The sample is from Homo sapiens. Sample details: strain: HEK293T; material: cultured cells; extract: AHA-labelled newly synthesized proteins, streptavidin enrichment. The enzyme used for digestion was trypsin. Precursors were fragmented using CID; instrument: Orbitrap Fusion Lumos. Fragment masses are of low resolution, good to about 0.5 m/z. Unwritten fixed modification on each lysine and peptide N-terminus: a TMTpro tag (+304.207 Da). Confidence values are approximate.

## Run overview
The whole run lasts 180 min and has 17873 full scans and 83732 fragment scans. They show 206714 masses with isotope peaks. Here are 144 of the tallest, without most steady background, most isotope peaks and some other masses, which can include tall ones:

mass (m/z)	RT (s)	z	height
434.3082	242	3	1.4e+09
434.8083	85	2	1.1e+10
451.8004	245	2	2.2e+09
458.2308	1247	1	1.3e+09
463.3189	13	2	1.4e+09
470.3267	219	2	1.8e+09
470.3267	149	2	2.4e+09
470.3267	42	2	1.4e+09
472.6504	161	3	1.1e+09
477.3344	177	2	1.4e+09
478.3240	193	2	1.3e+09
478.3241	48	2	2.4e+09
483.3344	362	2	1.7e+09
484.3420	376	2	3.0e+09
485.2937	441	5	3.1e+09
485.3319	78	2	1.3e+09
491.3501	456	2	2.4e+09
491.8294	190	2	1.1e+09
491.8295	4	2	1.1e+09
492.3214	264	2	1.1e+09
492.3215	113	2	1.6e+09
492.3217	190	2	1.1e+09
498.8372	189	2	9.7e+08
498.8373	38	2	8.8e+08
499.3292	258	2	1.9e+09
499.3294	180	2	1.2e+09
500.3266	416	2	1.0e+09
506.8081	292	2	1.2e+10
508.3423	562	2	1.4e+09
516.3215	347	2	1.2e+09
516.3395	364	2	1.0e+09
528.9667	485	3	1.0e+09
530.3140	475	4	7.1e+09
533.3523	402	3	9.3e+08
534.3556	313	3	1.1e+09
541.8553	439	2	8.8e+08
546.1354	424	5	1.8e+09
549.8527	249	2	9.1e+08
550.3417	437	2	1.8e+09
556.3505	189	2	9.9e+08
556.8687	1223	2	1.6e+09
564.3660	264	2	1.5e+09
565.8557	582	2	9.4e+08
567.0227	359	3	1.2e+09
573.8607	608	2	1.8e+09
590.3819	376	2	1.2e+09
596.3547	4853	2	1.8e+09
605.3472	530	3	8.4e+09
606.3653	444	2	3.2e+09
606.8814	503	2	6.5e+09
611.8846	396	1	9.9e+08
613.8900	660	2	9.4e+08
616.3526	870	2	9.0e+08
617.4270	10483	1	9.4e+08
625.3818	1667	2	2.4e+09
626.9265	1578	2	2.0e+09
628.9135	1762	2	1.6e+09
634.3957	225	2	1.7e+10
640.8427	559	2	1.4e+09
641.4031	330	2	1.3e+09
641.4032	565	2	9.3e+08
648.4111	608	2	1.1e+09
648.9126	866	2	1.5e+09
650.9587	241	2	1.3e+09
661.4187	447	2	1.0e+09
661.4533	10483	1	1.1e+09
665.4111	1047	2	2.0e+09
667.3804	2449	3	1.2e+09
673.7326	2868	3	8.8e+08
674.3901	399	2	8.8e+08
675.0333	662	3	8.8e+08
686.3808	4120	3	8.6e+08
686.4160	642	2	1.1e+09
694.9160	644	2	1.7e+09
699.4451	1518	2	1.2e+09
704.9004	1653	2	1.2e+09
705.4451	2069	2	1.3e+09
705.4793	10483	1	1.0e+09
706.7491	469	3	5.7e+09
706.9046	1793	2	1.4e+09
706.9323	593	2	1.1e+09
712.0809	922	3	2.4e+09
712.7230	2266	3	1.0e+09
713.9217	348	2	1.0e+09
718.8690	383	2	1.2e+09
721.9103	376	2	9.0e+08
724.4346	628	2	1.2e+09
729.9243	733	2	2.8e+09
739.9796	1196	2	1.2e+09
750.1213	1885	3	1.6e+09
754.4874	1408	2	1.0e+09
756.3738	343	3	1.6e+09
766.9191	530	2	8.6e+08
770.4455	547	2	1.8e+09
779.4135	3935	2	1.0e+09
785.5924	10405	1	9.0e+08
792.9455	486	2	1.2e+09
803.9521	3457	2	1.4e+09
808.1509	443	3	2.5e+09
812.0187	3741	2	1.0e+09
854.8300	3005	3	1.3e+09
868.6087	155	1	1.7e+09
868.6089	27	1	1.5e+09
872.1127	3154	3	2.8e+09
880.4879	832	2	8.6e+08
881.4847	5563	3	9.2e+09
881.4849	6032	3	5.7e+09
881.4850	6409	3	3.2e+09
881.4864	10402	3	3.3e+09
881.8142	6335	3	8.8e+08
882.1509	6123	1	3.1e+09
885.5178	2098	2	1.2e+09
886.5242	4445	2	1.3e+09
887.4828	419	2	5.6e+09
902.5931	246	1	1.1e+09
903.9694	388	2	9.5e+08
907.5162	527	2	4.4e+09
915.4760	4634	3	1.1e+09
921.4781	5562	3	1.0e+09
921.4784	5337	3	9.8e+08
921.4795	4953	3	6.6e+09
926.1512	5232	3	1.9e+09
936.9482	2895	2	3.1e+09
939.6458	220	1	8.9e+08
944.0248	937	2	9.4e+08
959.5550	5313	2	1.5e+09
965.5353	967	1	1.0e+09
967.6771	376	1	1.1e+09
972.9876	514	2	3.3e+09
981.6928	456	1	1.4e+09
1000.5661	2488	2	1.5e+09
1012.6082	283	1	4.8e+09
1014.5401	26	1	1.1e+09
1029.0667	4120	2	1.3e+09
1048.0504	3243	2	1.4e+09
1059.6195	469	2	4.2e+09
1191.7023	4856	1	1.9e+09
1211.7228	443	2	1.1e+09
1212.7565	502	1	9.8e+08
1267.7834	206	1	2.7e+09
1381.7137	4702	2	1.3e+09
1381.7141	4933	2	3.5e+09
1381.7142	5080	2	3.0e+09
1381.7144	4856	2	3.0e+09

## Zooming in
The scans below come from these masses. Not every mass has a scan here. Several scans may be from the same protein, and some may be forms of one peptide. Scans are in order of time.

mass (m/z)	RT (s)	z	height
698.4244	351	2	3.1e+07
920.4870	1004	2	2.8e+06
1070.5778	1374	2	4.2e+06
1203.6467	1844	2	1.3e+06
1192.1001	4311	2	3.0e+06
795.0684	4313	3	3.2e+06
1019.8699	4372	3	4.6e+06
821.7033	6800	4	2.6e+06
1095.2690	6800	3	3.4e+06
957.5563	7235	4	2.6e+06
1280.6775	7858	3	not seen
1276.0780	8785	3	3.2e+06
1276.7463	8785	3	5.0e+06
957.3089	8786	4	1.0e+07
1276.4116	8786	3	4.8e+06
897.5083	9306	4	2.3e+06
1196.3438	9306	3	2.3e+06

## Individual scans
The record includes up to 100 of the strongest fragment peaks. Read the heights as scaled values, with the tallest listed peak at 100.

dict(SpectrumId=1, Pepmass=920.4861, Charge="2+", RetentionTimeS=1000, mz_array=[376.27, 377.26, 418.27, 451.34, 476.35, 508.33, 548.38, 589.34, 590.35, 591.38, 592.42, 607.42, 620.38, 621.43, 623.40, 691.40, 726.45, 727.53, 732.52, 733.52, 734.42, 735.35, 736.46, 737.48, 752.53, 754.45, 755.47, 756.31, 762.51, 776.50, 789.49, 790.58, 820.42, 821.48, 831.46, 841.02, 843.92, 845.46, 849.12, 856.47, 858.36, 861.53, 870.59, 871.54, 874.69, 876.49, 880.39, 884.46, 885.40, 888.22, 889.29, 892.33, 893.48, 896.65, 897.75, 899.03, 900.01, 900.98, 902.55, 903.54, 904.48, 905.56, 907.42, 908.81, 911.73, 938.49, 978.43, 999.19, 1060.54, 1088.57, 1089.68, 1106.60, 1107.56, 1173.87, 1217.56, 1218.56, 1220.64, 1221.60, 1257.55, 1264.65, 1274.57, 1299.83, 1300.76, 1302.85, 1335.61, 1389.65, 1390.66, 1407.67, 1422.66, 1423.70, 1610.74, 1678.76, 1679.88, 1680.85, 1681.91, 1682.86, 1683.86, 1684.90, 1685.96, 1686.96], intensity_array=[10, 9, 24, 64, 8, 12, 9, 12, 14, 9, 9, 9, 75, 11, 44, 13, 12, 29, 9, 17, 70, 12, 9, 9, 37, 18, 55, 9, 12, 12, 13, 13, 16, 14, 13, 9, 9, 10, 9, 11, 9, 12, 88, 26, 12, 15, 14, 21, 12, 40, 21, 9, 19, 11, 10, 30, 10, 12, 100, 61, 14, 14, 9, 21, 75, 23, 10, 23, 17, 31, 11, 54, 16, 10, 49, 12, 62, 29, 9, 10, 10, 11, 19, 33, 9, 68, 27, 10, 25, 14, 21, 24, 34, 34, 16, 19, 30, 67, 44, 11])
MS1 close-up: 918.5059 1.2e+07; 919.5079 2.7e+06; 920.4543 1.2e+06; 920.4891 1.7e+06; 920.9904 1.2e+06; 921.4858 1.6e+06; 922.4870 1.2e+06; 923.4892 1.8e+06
Suggested sequence: LSDNPAWEGDK, firm, 99%
Ion assignments: 451.34 y(1), 623.40 y(3), 752.53 y(4), 938.49 y(5), 1106.60 y(7), 1220.64 y(8), 1335.61 y(9), 1422.66 y(10), 418.27 b(1), 620.38 b(3), 734.42 b(4), 831.46 b(5), 902.55 b(6), 1088.57 b(7), 1217.56 b(8), 1274.57 b(9), 1389.65 b(10), 548.38 y(2)-H2O, 884.46 b(6)-H2O, 592.42 a(3), 911.73 parent-H2O^2, 621.43 b(3)+i, 735.35 b(4)+i, 885.40 b(6)-H2O+i, 903.54 b(6)+i, 1089.68 b(7)+i, 1107.56 y(7)+i, 1218.56 b(8)+i, 1221.60 y(8)+i, 1390.66 b(10)+i, 1423.70 y(10)+i

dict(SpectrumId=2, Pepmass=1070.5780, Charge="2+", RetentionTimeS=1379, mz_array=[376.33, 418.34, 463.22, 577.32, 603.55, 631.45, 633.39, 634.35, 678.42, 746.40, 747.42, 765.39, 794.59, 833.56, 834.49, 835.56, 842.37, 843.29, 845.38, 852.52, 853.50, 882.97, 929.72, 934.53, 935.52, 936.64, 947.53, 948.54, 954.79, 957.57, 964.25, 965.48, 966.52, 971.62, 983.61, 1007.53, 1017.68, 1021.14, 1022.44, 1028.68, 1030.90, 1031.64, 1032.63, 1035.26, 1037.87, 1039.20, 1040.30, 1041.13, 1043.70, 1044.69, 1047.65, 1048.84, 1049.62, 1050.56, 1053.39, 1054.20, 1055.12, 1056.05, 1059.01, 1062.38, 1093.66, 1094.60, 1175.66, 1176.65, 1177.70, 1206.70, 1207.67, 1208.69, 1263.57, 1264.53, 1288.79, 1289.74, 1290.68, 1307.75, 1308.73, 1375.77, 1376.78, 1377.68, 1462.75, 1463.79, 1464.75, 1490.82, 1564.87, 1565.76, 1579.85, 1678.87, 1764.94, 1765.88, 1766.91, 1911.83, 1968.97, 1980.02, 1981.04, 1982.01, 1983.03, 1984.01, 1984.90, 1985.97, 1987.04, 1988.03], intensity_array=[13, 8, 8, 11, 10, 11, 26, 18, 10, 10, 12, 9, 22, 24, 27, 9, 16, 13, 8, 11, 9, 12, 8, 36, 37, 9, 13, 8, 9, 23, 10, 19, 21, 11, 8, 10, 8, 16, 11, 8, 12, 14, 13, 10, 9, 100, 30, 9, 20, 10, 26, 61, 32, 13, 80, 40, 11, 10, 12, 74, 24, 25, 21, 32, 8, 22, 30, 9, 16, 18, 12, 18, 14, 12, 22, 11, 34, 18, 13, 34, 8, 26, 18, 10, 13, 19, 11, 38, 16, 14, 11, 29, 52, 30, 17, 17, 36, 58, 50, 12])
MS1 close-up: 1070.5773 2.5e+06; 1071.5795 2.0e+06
Suggested sequence: ASNTSSLQITSIANATTR, firm, 99%
Ion assignments: 633.39 y(6), 746.40 y(7), 833.56 y(8), 934.53 y(9), 1047.65 y(10), 1175.66 y(11), 1288.79 y(12), 1375.77 y(13), 1462.75 y(14), 1764.94 y(17), 882.97 y(17)^2, 376.33 b(1), 463.22 b(2), 577.32 b(3), 678.42 b(4), 765.39 b(5), 852.52 b(6), 965.48 b(7), 1093.66 b(8), 1206.70 b(9), 1307.75 b(10), 747.42 b(5)-H2O, 834.49 b(6)-H2O, 947.53 b(7)-H2O, 1289.74 b(10)-H2O, 1376.78 b(11)-H2O, 1490.82 b(12)-NH3, 1377.68 b(11)-H2O+i

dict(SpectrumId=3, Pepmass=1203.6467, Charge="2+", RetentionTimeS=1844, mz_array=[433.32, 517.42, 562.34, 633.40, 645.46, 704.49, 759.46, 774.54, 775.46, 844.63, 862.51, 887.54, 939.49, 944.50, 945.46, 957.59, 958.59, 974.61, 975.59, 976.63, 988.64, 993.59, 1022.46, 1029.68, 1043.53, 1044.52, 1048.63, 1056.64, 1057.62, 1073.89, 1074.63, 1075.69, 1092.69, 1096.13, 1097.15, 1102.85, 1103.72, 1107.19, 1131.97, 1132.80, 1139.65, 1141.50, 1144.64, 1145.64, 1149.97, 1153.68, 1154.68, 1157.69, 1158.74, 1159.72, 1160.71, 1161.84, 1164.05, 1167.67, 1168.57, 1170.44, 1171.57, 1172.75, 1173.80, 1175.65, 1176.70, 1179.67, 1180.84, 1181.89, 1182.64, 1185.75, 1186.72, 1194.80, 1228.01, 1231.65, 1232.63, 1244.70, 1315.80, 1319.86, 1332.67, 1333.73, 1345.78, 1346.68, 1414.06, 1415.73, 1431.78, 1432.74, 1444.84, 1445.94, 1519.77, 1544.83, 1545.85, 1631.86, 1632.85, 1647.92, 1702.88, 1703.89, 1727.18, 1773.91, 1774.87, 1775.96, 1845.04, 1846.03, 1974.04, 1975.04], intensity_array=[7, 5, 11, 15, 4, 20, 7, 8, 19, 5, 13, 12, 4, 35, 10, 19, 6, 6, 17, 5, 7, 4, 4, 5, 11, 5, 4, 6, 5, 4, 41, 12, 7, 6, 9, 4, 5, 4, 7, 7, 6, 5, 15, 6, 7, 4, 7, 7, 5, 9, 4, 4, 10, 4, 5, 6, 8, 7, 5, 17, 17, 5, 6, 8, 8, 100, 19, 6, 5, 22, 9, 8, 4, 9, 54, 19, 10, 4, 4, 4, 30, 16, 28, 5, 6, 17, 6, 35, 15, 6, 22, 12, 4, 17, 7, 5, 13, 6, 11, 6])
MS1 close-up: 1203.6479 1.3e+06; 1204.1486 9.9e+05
Suggested sequence: QEAAASLVTSTVGQQNGSVVR, firm, 99%
Ion assignments: 517.42 y(5), 759.46 y(7), 887.54 y(8), 944.50 y(9), 1043.53 y(10), 1144.64 y(11), 1231.65 y(12), 1332.67 y(13), 1431.78 y(14), 1544.83 y(15), 1631.86 y(16), 1702.88 y(17), 1773.91 y(18), 1845.04 y(19), 1974.04 y(20), 433.32 b(1), 562.34 b(2), 633.40 b(3), 704.49 b(4), 775.46 b(5), 862.51 b(6), 975.59 b(7), 1074.63 b(8), 1175.65 b(9), 1519.77 b(13), 1647.92 b(14), 1775.96 b(15), 957.59 b(7)-H2O, 1056.64 b(8)-H2O, 1157.69 b(9)-H2O, 1244.70 b(10)-H2O, 1345.78 b(11)-H2O, 1444.84 b(12)-H2O, 1194.80 parent-H2O^2, 945.46 y(9)+i, 976.63 b(7)+i, 1044.52 y(10)+i, 1075.69 b(8)+i, 1145.64 y(11)+i, 1232.63 y(12)+i, 1333.73 y(13)+i, 1432.74 y(14)+i, 1545.85 y(15)+i, 1632.85 y(16)+i, 1703.89 y(17)+i, 1774.87 y(18)+i, 1846.03 y(19)+i, 1975.04 y(20)+i

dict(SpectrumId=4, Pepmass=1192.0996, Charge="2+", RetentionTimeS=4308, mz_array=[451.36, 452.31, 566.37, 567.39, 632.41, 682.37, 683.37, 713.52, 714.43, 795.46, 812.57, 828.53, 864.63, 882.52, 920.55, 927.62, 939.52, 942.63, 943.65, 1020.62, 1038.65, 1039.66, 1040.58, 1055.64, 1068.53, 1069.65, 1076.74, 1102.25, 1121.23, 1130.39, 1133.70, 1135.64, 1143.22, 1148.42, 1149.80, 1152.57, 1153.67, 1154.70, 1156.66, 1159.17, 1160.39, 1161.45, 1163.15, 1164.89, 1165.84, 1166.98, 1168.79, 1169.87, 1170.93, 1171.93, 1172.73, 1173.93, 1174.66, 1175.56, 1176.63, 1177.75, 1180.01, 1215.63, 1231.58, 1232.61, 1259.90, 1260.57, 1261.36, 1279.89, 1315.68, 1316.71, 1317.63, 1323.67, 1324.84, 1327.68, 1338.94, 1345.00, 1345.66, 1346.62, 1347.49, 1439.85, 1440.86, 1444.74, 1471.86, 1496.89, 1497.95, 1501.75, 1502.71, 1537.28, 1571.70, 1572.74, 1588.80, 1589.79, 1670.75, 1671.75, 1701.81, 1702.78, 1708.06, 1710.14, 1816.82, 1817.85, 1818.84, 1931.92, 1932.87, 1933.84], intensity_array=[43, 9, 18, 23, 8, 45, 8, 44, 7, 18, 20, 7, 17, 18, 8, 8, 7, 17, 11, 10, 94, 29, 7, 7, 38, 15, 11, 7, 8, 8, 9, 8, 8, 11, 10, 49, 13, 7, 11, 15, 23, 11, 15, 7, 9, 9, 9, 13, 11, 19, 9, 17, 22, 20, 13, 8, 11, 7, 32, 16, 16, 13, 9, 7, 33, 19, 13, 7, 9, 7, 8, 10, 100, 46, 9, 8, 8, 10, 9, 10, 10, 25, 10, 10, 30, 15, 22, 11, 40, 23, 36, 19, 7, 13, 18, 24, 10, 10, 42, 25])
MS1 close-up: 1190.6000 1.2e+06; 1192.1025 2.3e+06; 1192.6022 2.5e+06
Suggested sequence: FDDLSGEYNPEVFDK, firm, 99%
Ion assignments: 451.36 y(1), 566.37 y(2), 713.52 y(3), 812.57 y(4), 1038.65 y(6), 1152.57 y(7), 1315.68 y(8), 1444.74 y(9), 1501.75 y(10), 1588.80 y(11), 1701.81 y(12), 1816.82 y(13), 1931.92 y(14), 452.31 b(1), 567.39 b(2), 682.37 b(3), 795.46 b(4), 882.52 b(5), 939.52 b(6), 1068.53 b(7), 1231.58 b(8), 1345.66 b(9), 1571.70 b(11), 1670.75 b(12), 1817.85 b(13), 1932.87 b(14), 1020.62 y(6)-H2O, 1135.64 y(7)-NH3, 1327.68 b(9)-H2O, 683.37 b(3)+i, 714.43 y(3)+i, 1039.66 y(6)+i, 1069.65 b(7)+i, 1153.67 y(7)+i, 1232.61 b(8)+i, 1316.71 y(8)+i, 1346.62 b(9)+i, 1502.71 y(10)+i, 1572.74 b(11)+i, 1589.79 y(11)+i, 1671.75 b(12)+i, 1702.78 y(12)+i, 1818.84 b(13)+i, 1933.84 b(14)+i

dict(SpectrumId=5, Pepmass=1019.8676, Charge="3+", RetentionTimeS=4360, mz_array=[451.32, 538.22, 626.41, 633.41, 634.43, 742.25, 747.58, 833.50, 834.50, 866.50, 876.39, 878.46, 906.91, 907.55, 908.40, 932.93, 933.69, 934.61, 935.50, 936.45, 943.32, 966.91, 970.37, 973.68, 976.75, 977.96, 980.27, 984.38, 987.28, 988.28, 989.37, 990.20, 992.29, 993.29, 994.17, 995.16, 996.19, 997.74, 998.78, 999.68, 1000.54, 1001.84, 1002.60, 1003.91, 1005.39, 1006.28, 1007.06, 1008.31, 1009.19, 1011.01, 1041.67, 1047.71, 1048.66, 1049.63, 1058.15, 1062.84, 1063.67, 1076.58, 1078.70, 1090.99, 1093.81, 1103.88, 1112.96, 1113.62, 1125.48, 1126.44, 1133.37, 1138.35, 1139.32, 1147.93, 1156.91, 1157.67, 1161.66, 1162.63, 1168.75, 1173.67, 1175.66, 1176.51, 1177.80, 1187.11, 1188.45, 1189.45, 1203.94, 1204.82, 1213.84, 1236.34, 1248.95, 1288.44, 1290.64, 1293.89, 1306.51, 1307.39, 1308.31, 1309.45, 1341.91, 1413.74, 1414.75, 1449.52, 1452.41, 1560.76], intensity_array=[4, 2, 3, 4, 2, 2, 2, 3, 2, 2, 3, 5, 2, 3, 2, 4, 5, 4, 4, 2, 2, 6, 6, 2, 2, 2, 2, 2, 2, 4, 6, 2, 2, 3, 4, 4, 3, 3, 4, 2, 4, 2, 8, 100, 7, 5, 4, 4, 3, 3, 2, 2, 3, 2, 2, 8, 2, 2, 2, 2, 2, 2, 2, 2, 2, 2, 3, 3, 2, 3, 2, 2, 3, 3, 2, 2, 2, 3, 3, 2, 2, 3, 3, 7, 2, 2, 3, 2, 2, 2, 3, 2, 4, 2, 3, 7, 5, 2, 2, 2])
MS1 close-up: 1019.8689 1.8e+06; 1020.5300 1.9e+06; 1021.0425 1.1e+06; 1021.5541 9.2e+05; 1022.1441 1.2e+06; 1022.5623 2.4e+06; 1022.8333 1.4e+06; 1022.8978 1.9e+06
Suggested sequence: FAAEHTIFASN[Deamidated]TSSLQITSIANATTR, speculative, 25%; or FAAEHTIFASNTSSLQITSIANATTR selected as M+1, speculative, 15%; or something unlisted, tentative, 60%
Ion assignments (first sequence): 633.41 y(6), 833.50 y(8), 1157.67 y(11)-H2O, 634.43 y(6)+i, 834.50 y(8)+i

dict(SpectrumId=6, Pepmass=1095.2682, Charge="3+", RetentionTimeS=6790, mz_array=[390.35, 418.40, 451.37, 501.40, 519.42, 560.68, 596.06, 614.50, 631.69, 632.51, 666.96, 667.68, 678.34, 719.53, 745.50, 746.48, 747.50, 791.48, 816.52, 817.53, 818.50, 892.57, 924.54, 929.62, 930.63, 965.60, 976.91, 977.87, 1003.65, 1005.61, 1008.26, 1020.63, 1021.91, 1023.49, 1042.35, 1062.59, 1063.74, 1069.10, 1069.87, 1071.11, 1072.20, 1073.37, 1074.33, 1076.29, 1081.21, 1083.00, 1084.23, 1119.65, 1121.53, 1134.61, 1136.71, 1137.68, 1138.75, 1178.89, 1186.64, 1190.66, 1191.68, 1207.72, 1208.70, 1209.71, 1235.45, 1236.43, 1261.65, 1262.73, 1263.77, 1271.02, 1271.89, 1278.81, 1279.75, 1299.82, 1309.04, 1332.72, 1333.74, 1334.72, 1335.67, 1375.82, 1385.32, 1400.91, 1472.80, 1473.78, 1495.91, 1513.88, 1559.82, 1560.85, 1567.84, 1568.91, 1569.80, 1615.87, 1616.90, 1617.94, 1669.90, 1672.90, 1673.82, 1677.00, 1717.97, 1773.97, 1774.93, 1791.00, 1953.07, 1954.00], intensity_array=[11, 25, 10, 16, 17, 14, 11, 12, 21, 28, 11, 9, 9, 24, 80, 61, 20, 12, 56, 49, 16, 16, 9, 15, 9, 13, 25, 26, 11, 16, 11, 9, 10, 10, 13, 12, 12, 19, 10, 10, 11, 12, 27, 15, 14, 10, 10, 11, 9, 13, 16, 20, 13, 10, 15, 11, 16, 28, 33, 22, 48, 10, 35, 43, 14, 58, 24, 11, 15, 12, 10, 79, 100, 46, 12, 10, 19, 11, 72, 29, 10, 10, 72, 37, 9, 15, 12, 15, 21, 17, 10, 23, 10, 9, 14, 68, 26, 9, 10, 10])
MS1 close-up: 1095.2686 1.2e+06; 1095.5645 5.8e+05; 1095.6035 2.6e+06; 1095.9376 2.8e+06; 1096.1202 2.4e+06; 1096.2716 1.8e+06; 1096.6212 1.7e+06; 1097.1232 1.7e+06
Suggested sequence: TVESGLEVAAAPSVTPQAGTALLAPFPTQR, good, 90%
Ion assignments: 501.40 y(4), 745.50 y(6), 816.52 y(7), 929.62 y(8), 1567.84 y(15), 976.91 y(19)^2, 1083.00 y(22)^2, 1020.63 b(7), 1119.65 b(8), 1190.66 b(9), 1261.65 b(10), 1332.72 b(11), 1615.87 b(14), 1121.53 b(21)^2, 930.63 y(8)+i

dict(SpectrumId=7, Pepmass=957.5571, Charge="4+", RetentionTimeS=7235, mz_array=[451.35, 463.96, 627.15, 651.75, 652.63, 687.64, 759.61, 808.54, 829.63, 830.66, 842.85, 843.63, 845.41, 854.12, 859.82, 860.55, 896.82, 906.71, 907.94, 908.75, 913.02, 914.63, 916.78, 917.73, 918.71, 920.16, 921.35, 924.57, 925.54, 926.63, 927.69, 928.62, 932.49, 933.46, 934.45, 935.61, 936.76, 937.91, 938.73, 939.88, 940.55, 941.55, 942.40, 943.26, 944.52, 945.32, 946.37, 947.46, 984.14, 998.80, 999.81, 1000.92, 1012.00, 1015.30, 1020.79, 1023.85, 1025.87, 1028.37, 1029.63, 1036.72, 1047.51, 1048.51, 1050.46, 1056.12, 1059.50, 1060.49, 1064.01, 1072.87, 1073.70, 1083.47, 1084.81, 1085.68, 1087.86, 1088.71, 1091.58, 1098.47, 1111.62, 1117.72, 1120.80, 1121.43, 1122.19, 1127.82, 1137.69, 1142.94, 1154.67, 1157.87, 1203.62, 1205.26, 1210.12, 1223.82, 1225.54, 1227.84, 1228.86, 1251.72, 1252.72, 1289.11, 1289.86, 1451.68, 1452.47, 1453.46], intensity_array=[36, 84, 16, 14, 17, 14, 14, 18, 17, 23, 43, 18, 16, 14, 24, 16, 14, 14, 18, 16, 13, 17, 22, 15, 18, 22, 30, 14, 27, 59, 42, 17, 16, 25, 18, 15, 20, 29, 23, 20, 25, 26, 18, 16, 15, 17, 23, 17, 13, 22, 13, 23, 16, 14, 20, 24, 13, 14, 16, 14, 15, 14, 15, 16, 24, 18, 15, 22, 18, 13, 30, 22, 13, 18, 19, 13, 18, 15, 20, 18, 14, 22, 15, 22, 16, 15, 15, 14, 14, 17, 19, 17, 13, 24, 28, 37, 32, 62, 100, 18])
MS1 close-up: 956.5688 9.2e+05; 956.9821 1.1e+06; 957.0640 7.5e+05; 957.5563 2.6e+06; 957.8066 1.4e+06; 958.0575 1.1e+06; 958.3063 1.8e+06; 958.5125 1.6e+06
Suggested sequence: LQAAATLTEVAN[Deamidated]GIESLGVKPDLPPPPSK, fair, 80%; or something unlisted, speculative, 20%
Ion assignments: 451.35 y(1), 829.63 y(5), 926.63 y(6), 463.96 y(6)^2, 1154.67 y(8), 1251.72 y(9), 1020.79 y(14)^2, 1227.84 y(18)^2, 759.61 b(5), 860.55 b(6), 1203.62 b(9), 1072.87 b(19)^2, 1289.11 b(20)^2, 1451.68 b(23)^2, 842.85 y(19)^3 or y(10)^2, 927.69 y(6)+i

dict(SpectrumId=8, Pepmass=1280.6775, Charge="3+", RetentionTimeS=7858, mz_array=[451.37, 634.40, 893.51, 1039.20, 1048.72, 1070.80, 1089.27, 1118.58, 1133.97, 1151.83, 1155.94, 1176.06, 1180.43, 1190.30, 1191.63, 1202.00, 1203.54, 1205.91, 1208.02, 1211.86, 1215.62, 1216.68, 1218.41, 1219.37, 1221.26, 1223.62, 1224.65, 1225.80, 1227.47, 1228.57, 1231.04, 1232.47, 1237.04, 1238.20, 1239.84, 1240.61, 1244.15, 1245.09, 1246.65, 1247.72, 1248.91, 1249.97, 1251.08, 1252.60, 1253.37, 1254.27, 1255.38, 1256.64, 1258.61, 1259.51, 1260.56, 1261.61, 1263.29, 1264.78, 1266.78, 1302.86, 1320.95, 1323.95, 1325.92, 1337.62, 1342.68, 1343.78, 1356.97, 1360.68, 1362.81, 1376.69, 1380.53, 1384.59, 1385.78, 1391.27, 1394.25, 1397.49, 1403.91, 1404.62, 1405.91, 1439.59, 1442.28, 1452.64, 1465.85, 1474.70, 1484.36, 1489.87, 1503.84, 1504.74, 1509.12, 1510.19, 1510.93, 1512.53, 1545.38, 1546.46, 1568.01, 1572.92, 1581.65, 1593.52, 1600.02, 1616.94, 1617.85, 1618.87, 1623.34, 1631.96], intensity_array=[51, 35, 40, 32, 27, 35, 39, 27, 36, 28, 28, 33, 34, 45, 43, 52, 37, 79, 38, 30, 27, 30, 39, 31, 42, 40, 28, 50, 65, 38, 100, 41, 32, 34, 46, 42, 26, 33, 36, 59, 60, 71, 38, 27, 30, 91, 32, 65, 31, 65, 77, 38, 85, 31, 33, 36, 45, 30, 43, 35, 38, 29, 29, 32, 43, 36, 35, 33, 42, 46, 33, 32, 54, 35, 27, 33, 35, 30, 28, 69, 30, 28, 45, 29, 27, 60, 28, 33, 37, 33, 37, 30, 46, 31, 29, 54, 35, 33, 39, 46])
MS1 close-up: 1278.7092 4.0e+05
Suggested sequence: MVVPTQSAQGTVIGSSPQMSGMAALAAAAAATQK, good, 90%
Ion assignments: 451.37 y(1), 893.51 y(6), 1397.49 y(27)^2, 634.40 b(3), 1118.58 b(8), 1246.65 b(9), 1503.84 b(12), 1616.94 b(13), 1510.19 b(29)^2, 1545.38 b(30)^2, 1600.02 b(13)-NH3, 1617.85 b(13)+i

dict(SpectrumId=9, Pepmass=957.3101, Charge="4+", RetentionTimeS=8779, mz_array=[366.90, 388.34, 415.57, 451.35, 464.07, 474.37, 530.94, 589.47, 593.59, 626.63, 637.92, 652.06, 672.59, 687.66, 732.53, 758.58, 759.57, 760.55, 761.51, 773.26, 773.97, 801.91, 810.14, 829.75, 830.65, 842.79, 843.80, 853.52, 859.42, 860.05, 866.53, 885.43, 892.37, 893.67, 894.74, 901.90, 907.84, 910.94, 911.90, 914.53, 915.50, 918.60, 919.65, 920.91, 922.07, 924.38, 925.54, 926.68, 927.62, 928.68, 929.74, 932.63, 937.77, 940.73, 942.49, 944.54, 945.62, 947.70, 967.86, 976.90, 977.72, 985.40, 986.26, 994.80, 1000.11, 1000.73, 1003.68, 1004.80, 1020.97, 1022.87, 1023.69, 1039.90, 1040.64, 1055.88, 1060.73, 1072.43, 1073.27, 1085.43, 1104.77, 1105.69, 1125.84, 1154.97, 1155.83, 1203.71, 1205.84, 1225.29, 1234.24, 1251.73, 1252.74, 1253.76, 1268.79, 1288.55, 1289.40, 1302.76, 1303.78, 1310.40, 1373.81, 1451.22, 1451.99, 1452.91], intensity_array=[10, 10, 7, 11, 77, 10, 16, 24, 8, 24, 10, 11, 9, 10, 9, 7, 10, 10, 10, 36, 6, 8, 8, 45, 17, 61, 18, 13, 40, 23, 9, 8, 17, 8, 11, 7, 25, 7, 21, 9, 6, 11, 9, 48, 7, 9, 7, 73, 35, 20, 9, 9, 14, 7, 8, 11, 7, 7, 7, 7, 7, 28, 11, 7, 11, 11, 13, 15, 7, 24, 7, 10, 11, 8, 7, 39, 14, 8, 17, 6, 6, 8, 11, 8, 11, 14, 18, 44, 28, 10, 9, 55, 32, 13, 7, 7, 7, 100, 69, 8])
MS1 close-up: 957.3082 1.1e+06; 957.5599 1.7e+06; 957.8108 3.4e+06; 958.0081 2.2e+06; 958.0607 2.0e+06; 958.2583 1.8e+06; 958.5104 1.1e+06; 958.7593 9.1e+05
Suggested sequence: LQAAATLTEVANGIESLGVKPDLPPPPSK, firm, 99%
Ion assignments: 451.35 y(1), 732.53 y(4), 366.90 y(4)^2, 415.57 y(5)^2, 926.68 y(6), 464.07 y(6)^2, 1251.73 y(9), 626.63 y(9)^2, 892.37 y(11)^2, 920.91 y(12)^2, 1020.97 y(14)^2, 1085.43 y(15)^2, 759.57 b(5), 1203.71 b(9), 1302.76 b(10), 1373.81 b(11), 773.26 b(13)^2, 937.77 b(16)^2, 1022.87 b(18)^2, 1072.43 b(19)^2, 1288.55 b(20)^2, 1451.22 b(23)^2, 589.47 a(3), 829.75 b(14)^2 or y(5), 927.62 y(6)+i, 1252.74 y(9)+i, 1303.78 b(10)+i

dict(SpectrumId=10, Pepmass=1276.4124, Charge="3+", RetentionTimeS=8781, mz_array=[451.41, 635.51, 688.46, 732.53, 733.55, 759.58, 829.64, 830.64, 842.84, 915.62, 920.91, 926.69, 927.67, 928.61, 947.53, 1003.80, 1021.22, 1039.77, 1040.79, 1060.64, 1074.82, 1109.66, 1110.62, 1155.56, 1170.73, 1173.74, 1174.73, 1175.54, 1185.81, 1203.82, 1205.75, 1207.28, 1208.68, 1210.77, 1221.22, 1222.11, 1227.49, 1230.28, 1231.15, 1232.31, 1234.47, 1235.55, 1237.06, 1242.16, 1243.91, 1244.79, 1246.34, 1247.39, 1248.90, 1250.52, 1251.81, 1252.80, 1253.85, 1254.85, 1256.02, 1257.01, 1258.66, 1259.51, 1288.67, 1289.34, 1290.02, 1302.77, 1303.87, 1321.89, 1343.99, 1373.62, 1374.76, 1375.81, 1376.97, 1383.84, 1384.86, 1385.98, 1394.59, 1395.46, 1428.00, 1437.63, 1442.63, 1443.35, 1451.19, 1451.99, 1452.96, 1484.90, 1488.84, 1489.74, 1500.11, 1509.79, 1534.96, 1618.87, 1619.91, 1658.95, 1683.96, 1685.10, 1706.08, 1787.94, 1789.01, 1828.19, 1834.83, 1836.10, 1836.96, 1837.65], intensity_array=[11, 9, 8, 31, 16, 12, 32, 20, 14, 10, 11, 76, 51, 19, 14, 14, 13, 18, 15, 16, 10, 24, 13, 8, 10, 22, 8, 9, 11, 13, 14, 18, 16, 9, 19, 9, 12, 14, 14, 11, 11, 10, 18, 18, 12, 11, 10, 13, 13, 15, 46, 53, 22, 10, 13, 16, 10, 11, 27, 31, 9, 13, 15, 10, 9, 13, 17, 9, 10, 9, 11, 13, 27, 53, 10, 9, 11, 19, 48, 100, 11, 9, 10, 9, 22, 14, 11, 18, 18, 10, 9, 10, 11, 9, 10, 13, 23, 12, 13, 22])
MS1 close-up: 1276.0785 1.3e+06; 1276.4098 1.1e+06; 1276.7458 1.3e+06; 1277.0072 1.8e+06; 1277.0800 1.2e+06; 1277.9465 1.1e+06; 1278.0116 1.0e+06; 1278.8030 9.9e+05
Suggested sequence: LQAAATLTEVAN[Deamidated]GIESLGVKPDLPPPPSK, tentative, 45%; or something unlisted, tentative, 55%
Ion assignments: 451.41 y(1), 635.51 y(3), 732.53 y(4), 829.64 y(5), 926.69 y(6), 1039.77 y(7), 1251.81 y(9), 1428.00 y(22)^2, 1534.96 y(24)^2, 688.46 b(4), 759.58 b(5), 1074.82 b(8), 1203.82 b(9), 1302.77 b(10), 1488.84 b(12), 1658.95 b(14), 1451.19 b(23)^2, 1500.11 b(24)^2, 1185.81 b(9)-H2O, 1385.98 b(22)-H2O^2, 842.84 y(10)^2 or y(19)^3, 733.55 y(4)+i, 830.64 y(5)+i, 927.67 y(6)+i, 1489.74 b(12)+i

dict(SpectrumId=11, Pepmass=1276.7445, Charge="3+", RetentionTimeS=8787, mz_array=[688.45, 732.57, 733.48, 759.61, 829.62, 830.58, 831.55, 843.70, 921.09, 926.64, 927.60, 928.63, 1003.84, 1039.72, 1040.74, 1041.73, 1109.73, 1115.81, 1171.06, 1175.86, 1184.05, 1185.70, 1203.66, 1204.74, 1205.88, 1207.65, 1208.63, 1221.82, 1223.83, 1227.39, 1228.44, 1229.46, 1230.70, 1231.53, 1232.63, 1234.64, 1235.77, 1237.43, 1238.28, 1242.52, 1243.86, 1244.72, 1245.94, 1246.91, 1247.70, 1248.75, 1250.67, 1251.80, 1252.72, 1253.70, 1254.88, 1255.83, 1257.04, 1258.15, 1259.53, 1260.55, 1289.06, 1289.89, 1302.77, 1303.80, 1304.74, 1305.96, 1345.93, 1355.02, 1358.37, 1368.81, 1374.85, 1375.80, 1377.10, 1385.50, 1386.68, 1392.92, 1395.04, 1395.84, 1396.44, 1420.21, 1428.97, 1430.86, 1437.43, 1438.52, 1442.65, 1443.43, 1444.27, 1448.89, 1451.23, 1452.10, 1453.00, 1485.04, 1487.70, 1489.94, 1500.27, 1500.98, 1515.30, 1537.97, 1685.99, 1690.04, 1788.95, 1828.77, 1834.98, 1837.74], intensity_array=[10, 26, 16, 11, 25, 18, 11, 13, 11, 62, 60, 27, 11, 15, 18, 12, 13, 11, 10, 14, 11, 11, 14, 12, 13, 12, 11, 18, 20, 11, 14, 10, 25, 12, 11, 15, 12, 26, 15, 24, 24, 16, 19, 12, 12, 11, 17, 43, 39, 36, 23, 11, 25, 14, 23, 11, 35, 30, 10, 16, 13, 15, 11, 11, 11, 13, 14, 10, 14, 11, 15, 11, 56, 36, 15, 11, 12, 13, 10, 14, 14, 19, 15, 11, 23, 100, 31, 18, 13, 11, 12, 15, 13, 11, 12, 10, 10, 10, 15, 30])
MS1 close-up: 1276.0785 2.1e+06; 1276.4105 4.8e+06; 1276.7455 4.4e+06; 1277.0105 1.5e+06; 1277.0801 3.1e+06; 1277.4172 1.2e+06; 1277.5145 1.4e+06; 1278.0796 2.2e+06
Suggested sequence: LQAAATLTEVAN[Deamidated]GIESLGVKPDLPPPPSK selected as M+1, fair, 80%; or LQAAATLTEVANGIESLGVKPDLPPPPSK selected as M+2, speculative, 10%
Ion assignments (first sequence): 732.57 y(4), 829.62 y(5), 926.64 y(6), 1039.72 y(7), 1251.80 y(9), 688.45 b(4), 759.61 b(5), 1203.66 b(9), 1302.77 b(10), 1289.06 b(20)^2, 1395.04 b(22)^2, 1500.27 b(24)^2, 733.48 y(4)+i, 1204.74 b(9)+i, 1252.72 y(9)+i

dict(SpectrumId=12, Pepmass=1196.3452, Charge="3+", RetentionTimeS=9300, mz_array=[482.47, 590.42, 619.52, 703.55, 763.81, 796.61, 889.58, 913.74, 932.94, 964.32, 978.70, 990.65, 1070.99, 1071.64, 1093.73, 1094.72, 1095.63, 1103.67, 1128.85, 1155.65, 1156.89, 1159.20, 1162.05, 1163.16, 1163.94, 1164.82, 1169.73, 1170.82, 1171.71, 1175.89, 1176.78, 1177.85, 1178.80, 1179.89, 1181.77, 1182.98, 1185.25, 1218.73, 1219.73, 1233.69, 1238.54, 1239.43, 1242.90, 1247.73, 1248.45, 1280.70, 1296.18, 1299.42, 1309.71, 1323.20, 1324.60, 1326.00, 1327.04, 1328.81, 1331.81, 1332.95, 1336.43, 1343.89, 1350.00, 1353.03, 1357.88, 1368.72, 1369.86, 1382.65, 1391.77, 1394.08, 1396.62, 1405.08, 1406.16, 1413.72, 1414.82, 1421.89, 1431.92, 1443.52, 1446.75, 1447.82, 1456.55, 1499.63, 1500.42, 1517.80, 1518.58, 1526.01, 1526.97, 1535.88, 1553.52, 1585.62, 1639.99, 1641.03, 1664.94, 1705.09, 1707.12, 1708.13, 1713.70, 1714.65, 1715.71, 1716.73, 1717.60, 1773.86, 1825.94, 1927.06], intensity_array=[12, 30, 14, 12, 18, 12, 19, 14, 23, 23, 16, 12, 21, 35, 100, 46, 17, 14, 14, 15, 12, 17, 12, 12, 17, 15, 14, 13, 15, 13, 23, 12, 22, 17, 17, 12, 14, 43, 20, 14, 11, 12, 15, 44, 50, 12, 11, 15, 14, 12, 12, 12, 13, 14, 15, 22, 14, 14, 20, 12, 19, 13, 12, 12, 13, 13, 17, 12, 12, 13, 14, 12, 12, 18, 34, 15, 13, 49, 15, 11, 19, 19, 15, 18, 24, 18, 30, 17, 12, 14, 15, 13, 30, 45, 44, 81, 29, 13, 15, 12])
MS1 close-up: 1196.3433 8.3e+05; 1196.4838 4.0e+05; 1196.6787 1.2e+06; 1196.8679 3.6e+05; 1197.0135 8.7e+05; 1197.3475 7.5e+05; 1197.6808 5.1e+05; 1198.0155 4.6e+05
Suggested sequence: LGDLWTLDIDTLTWNKPSLSGVAPLPR, firm, 99%
Ion assignments: 482.47 y(4), 796.61 y(8), 1093.73 y(11), 1526.01 y(12), 1639.99 y(13), 913.74 y(14)^2, 964.32 y(15)^2, 1128.85 y(18)^2, 1185.25 y(19)^2, 1242.90 y(20)^2, 1299.42 y(21)^2, 1350.00 y(22)^2, 1499.63 y(24)^2, 1585.62 y(26)^2, 590.42 b(3), 703.55 b(4), 889.58 b(5), 990.65 b(6), 1103.67 b(7), 1218.73 b(8), 1331.81 b(9), 1446.75 b(10), 1247.73 b(16)^2, 1296.18 b(17)^2, 1396.62 b(19)^2, 1553.52 b(23)^2, 1707.12 b(26)^2, 1094.72 y(11)+i, 1219.73 b(8)+i, 1447.82 b(10)+i, 1526.97 y(12)+i, 1641.03 y(13)+i

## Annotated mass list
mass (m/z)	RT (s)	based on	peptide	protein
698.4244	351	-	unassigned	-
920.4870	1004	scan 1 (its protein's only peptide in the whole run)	LSDNPAWEGDK	RTF2 (rests on one peptide)
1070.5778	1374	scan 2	ASNTSSLQITSIANATTR	HADH
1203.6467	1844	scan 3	QEAAASLVTSTVGQQNGSVVR	HCFC1
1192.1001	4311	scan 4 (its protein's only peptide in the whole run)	FDDLSGEYNPEVFDK	RRP36 (rests on one peptide)
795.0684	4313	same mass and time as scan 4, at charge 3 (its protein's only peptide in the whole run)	FDDLSGEYNPEVFDK	RRP36 (rests on one peptide)
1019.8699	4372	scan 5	FAAEHTIFASN[Deamidated]TSSLQITSIANATTR (only a guess)	HADH, if the peptide is right
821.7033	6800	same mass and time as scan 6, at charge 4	TVESGLEVAAAPSVTPQAGTALLAPFPTQR	HCFC1
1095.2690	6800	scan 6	TVESGLEVAAAPSVTPQAGTALLAPFPTQR	HCFC1
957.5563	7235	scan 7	LQAAATLTEVAN[Deamidated]GIESLGVKPDLPPPPSK (uncertain)	HCFC1, if the peptide is right
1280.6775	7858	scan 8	MVVPTQSAQGTVIGSSPQMSGMAALAAAAAATQK	HCFC1
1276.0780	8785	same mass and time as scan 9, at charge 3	LQAAATLTEVANGIESLGVKPDLPPPPSK	HCFC1
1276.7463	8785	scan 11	LQAAATLTEVAN[Deamidated]GIESLGVKPDLPPPPSK selected as M+1 (uncertain)	HCFC1
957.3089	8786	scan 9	LQAAATLTEVANGIESLGVKPDLPPPPSK	HCFC1
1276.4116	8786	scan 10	LQAAATLTEVAN[Deamidated]GIESLGVKPDLPPPPSK (only a guess)	HCFC1, if the peptide is right
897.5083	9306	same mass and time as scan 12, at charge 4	LGDLWTLDIDTLTWNKPSLSGVAPLPR	HCFC1
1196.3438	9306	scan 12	LGDLWTLDIDTLTWNKPSLSGVAPLPR	HCFC1

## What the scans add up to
- Scans 3, 6, 8, 9, 11 and 12: 5 peptides of Host cell factor 1 (HCFC1, P51610). These scans cover residues 229-255, 525-558, 1053-1073, 1386-1415 and 1775-1803 of its 2035 residues. Scans 7 and 10 may belong here too.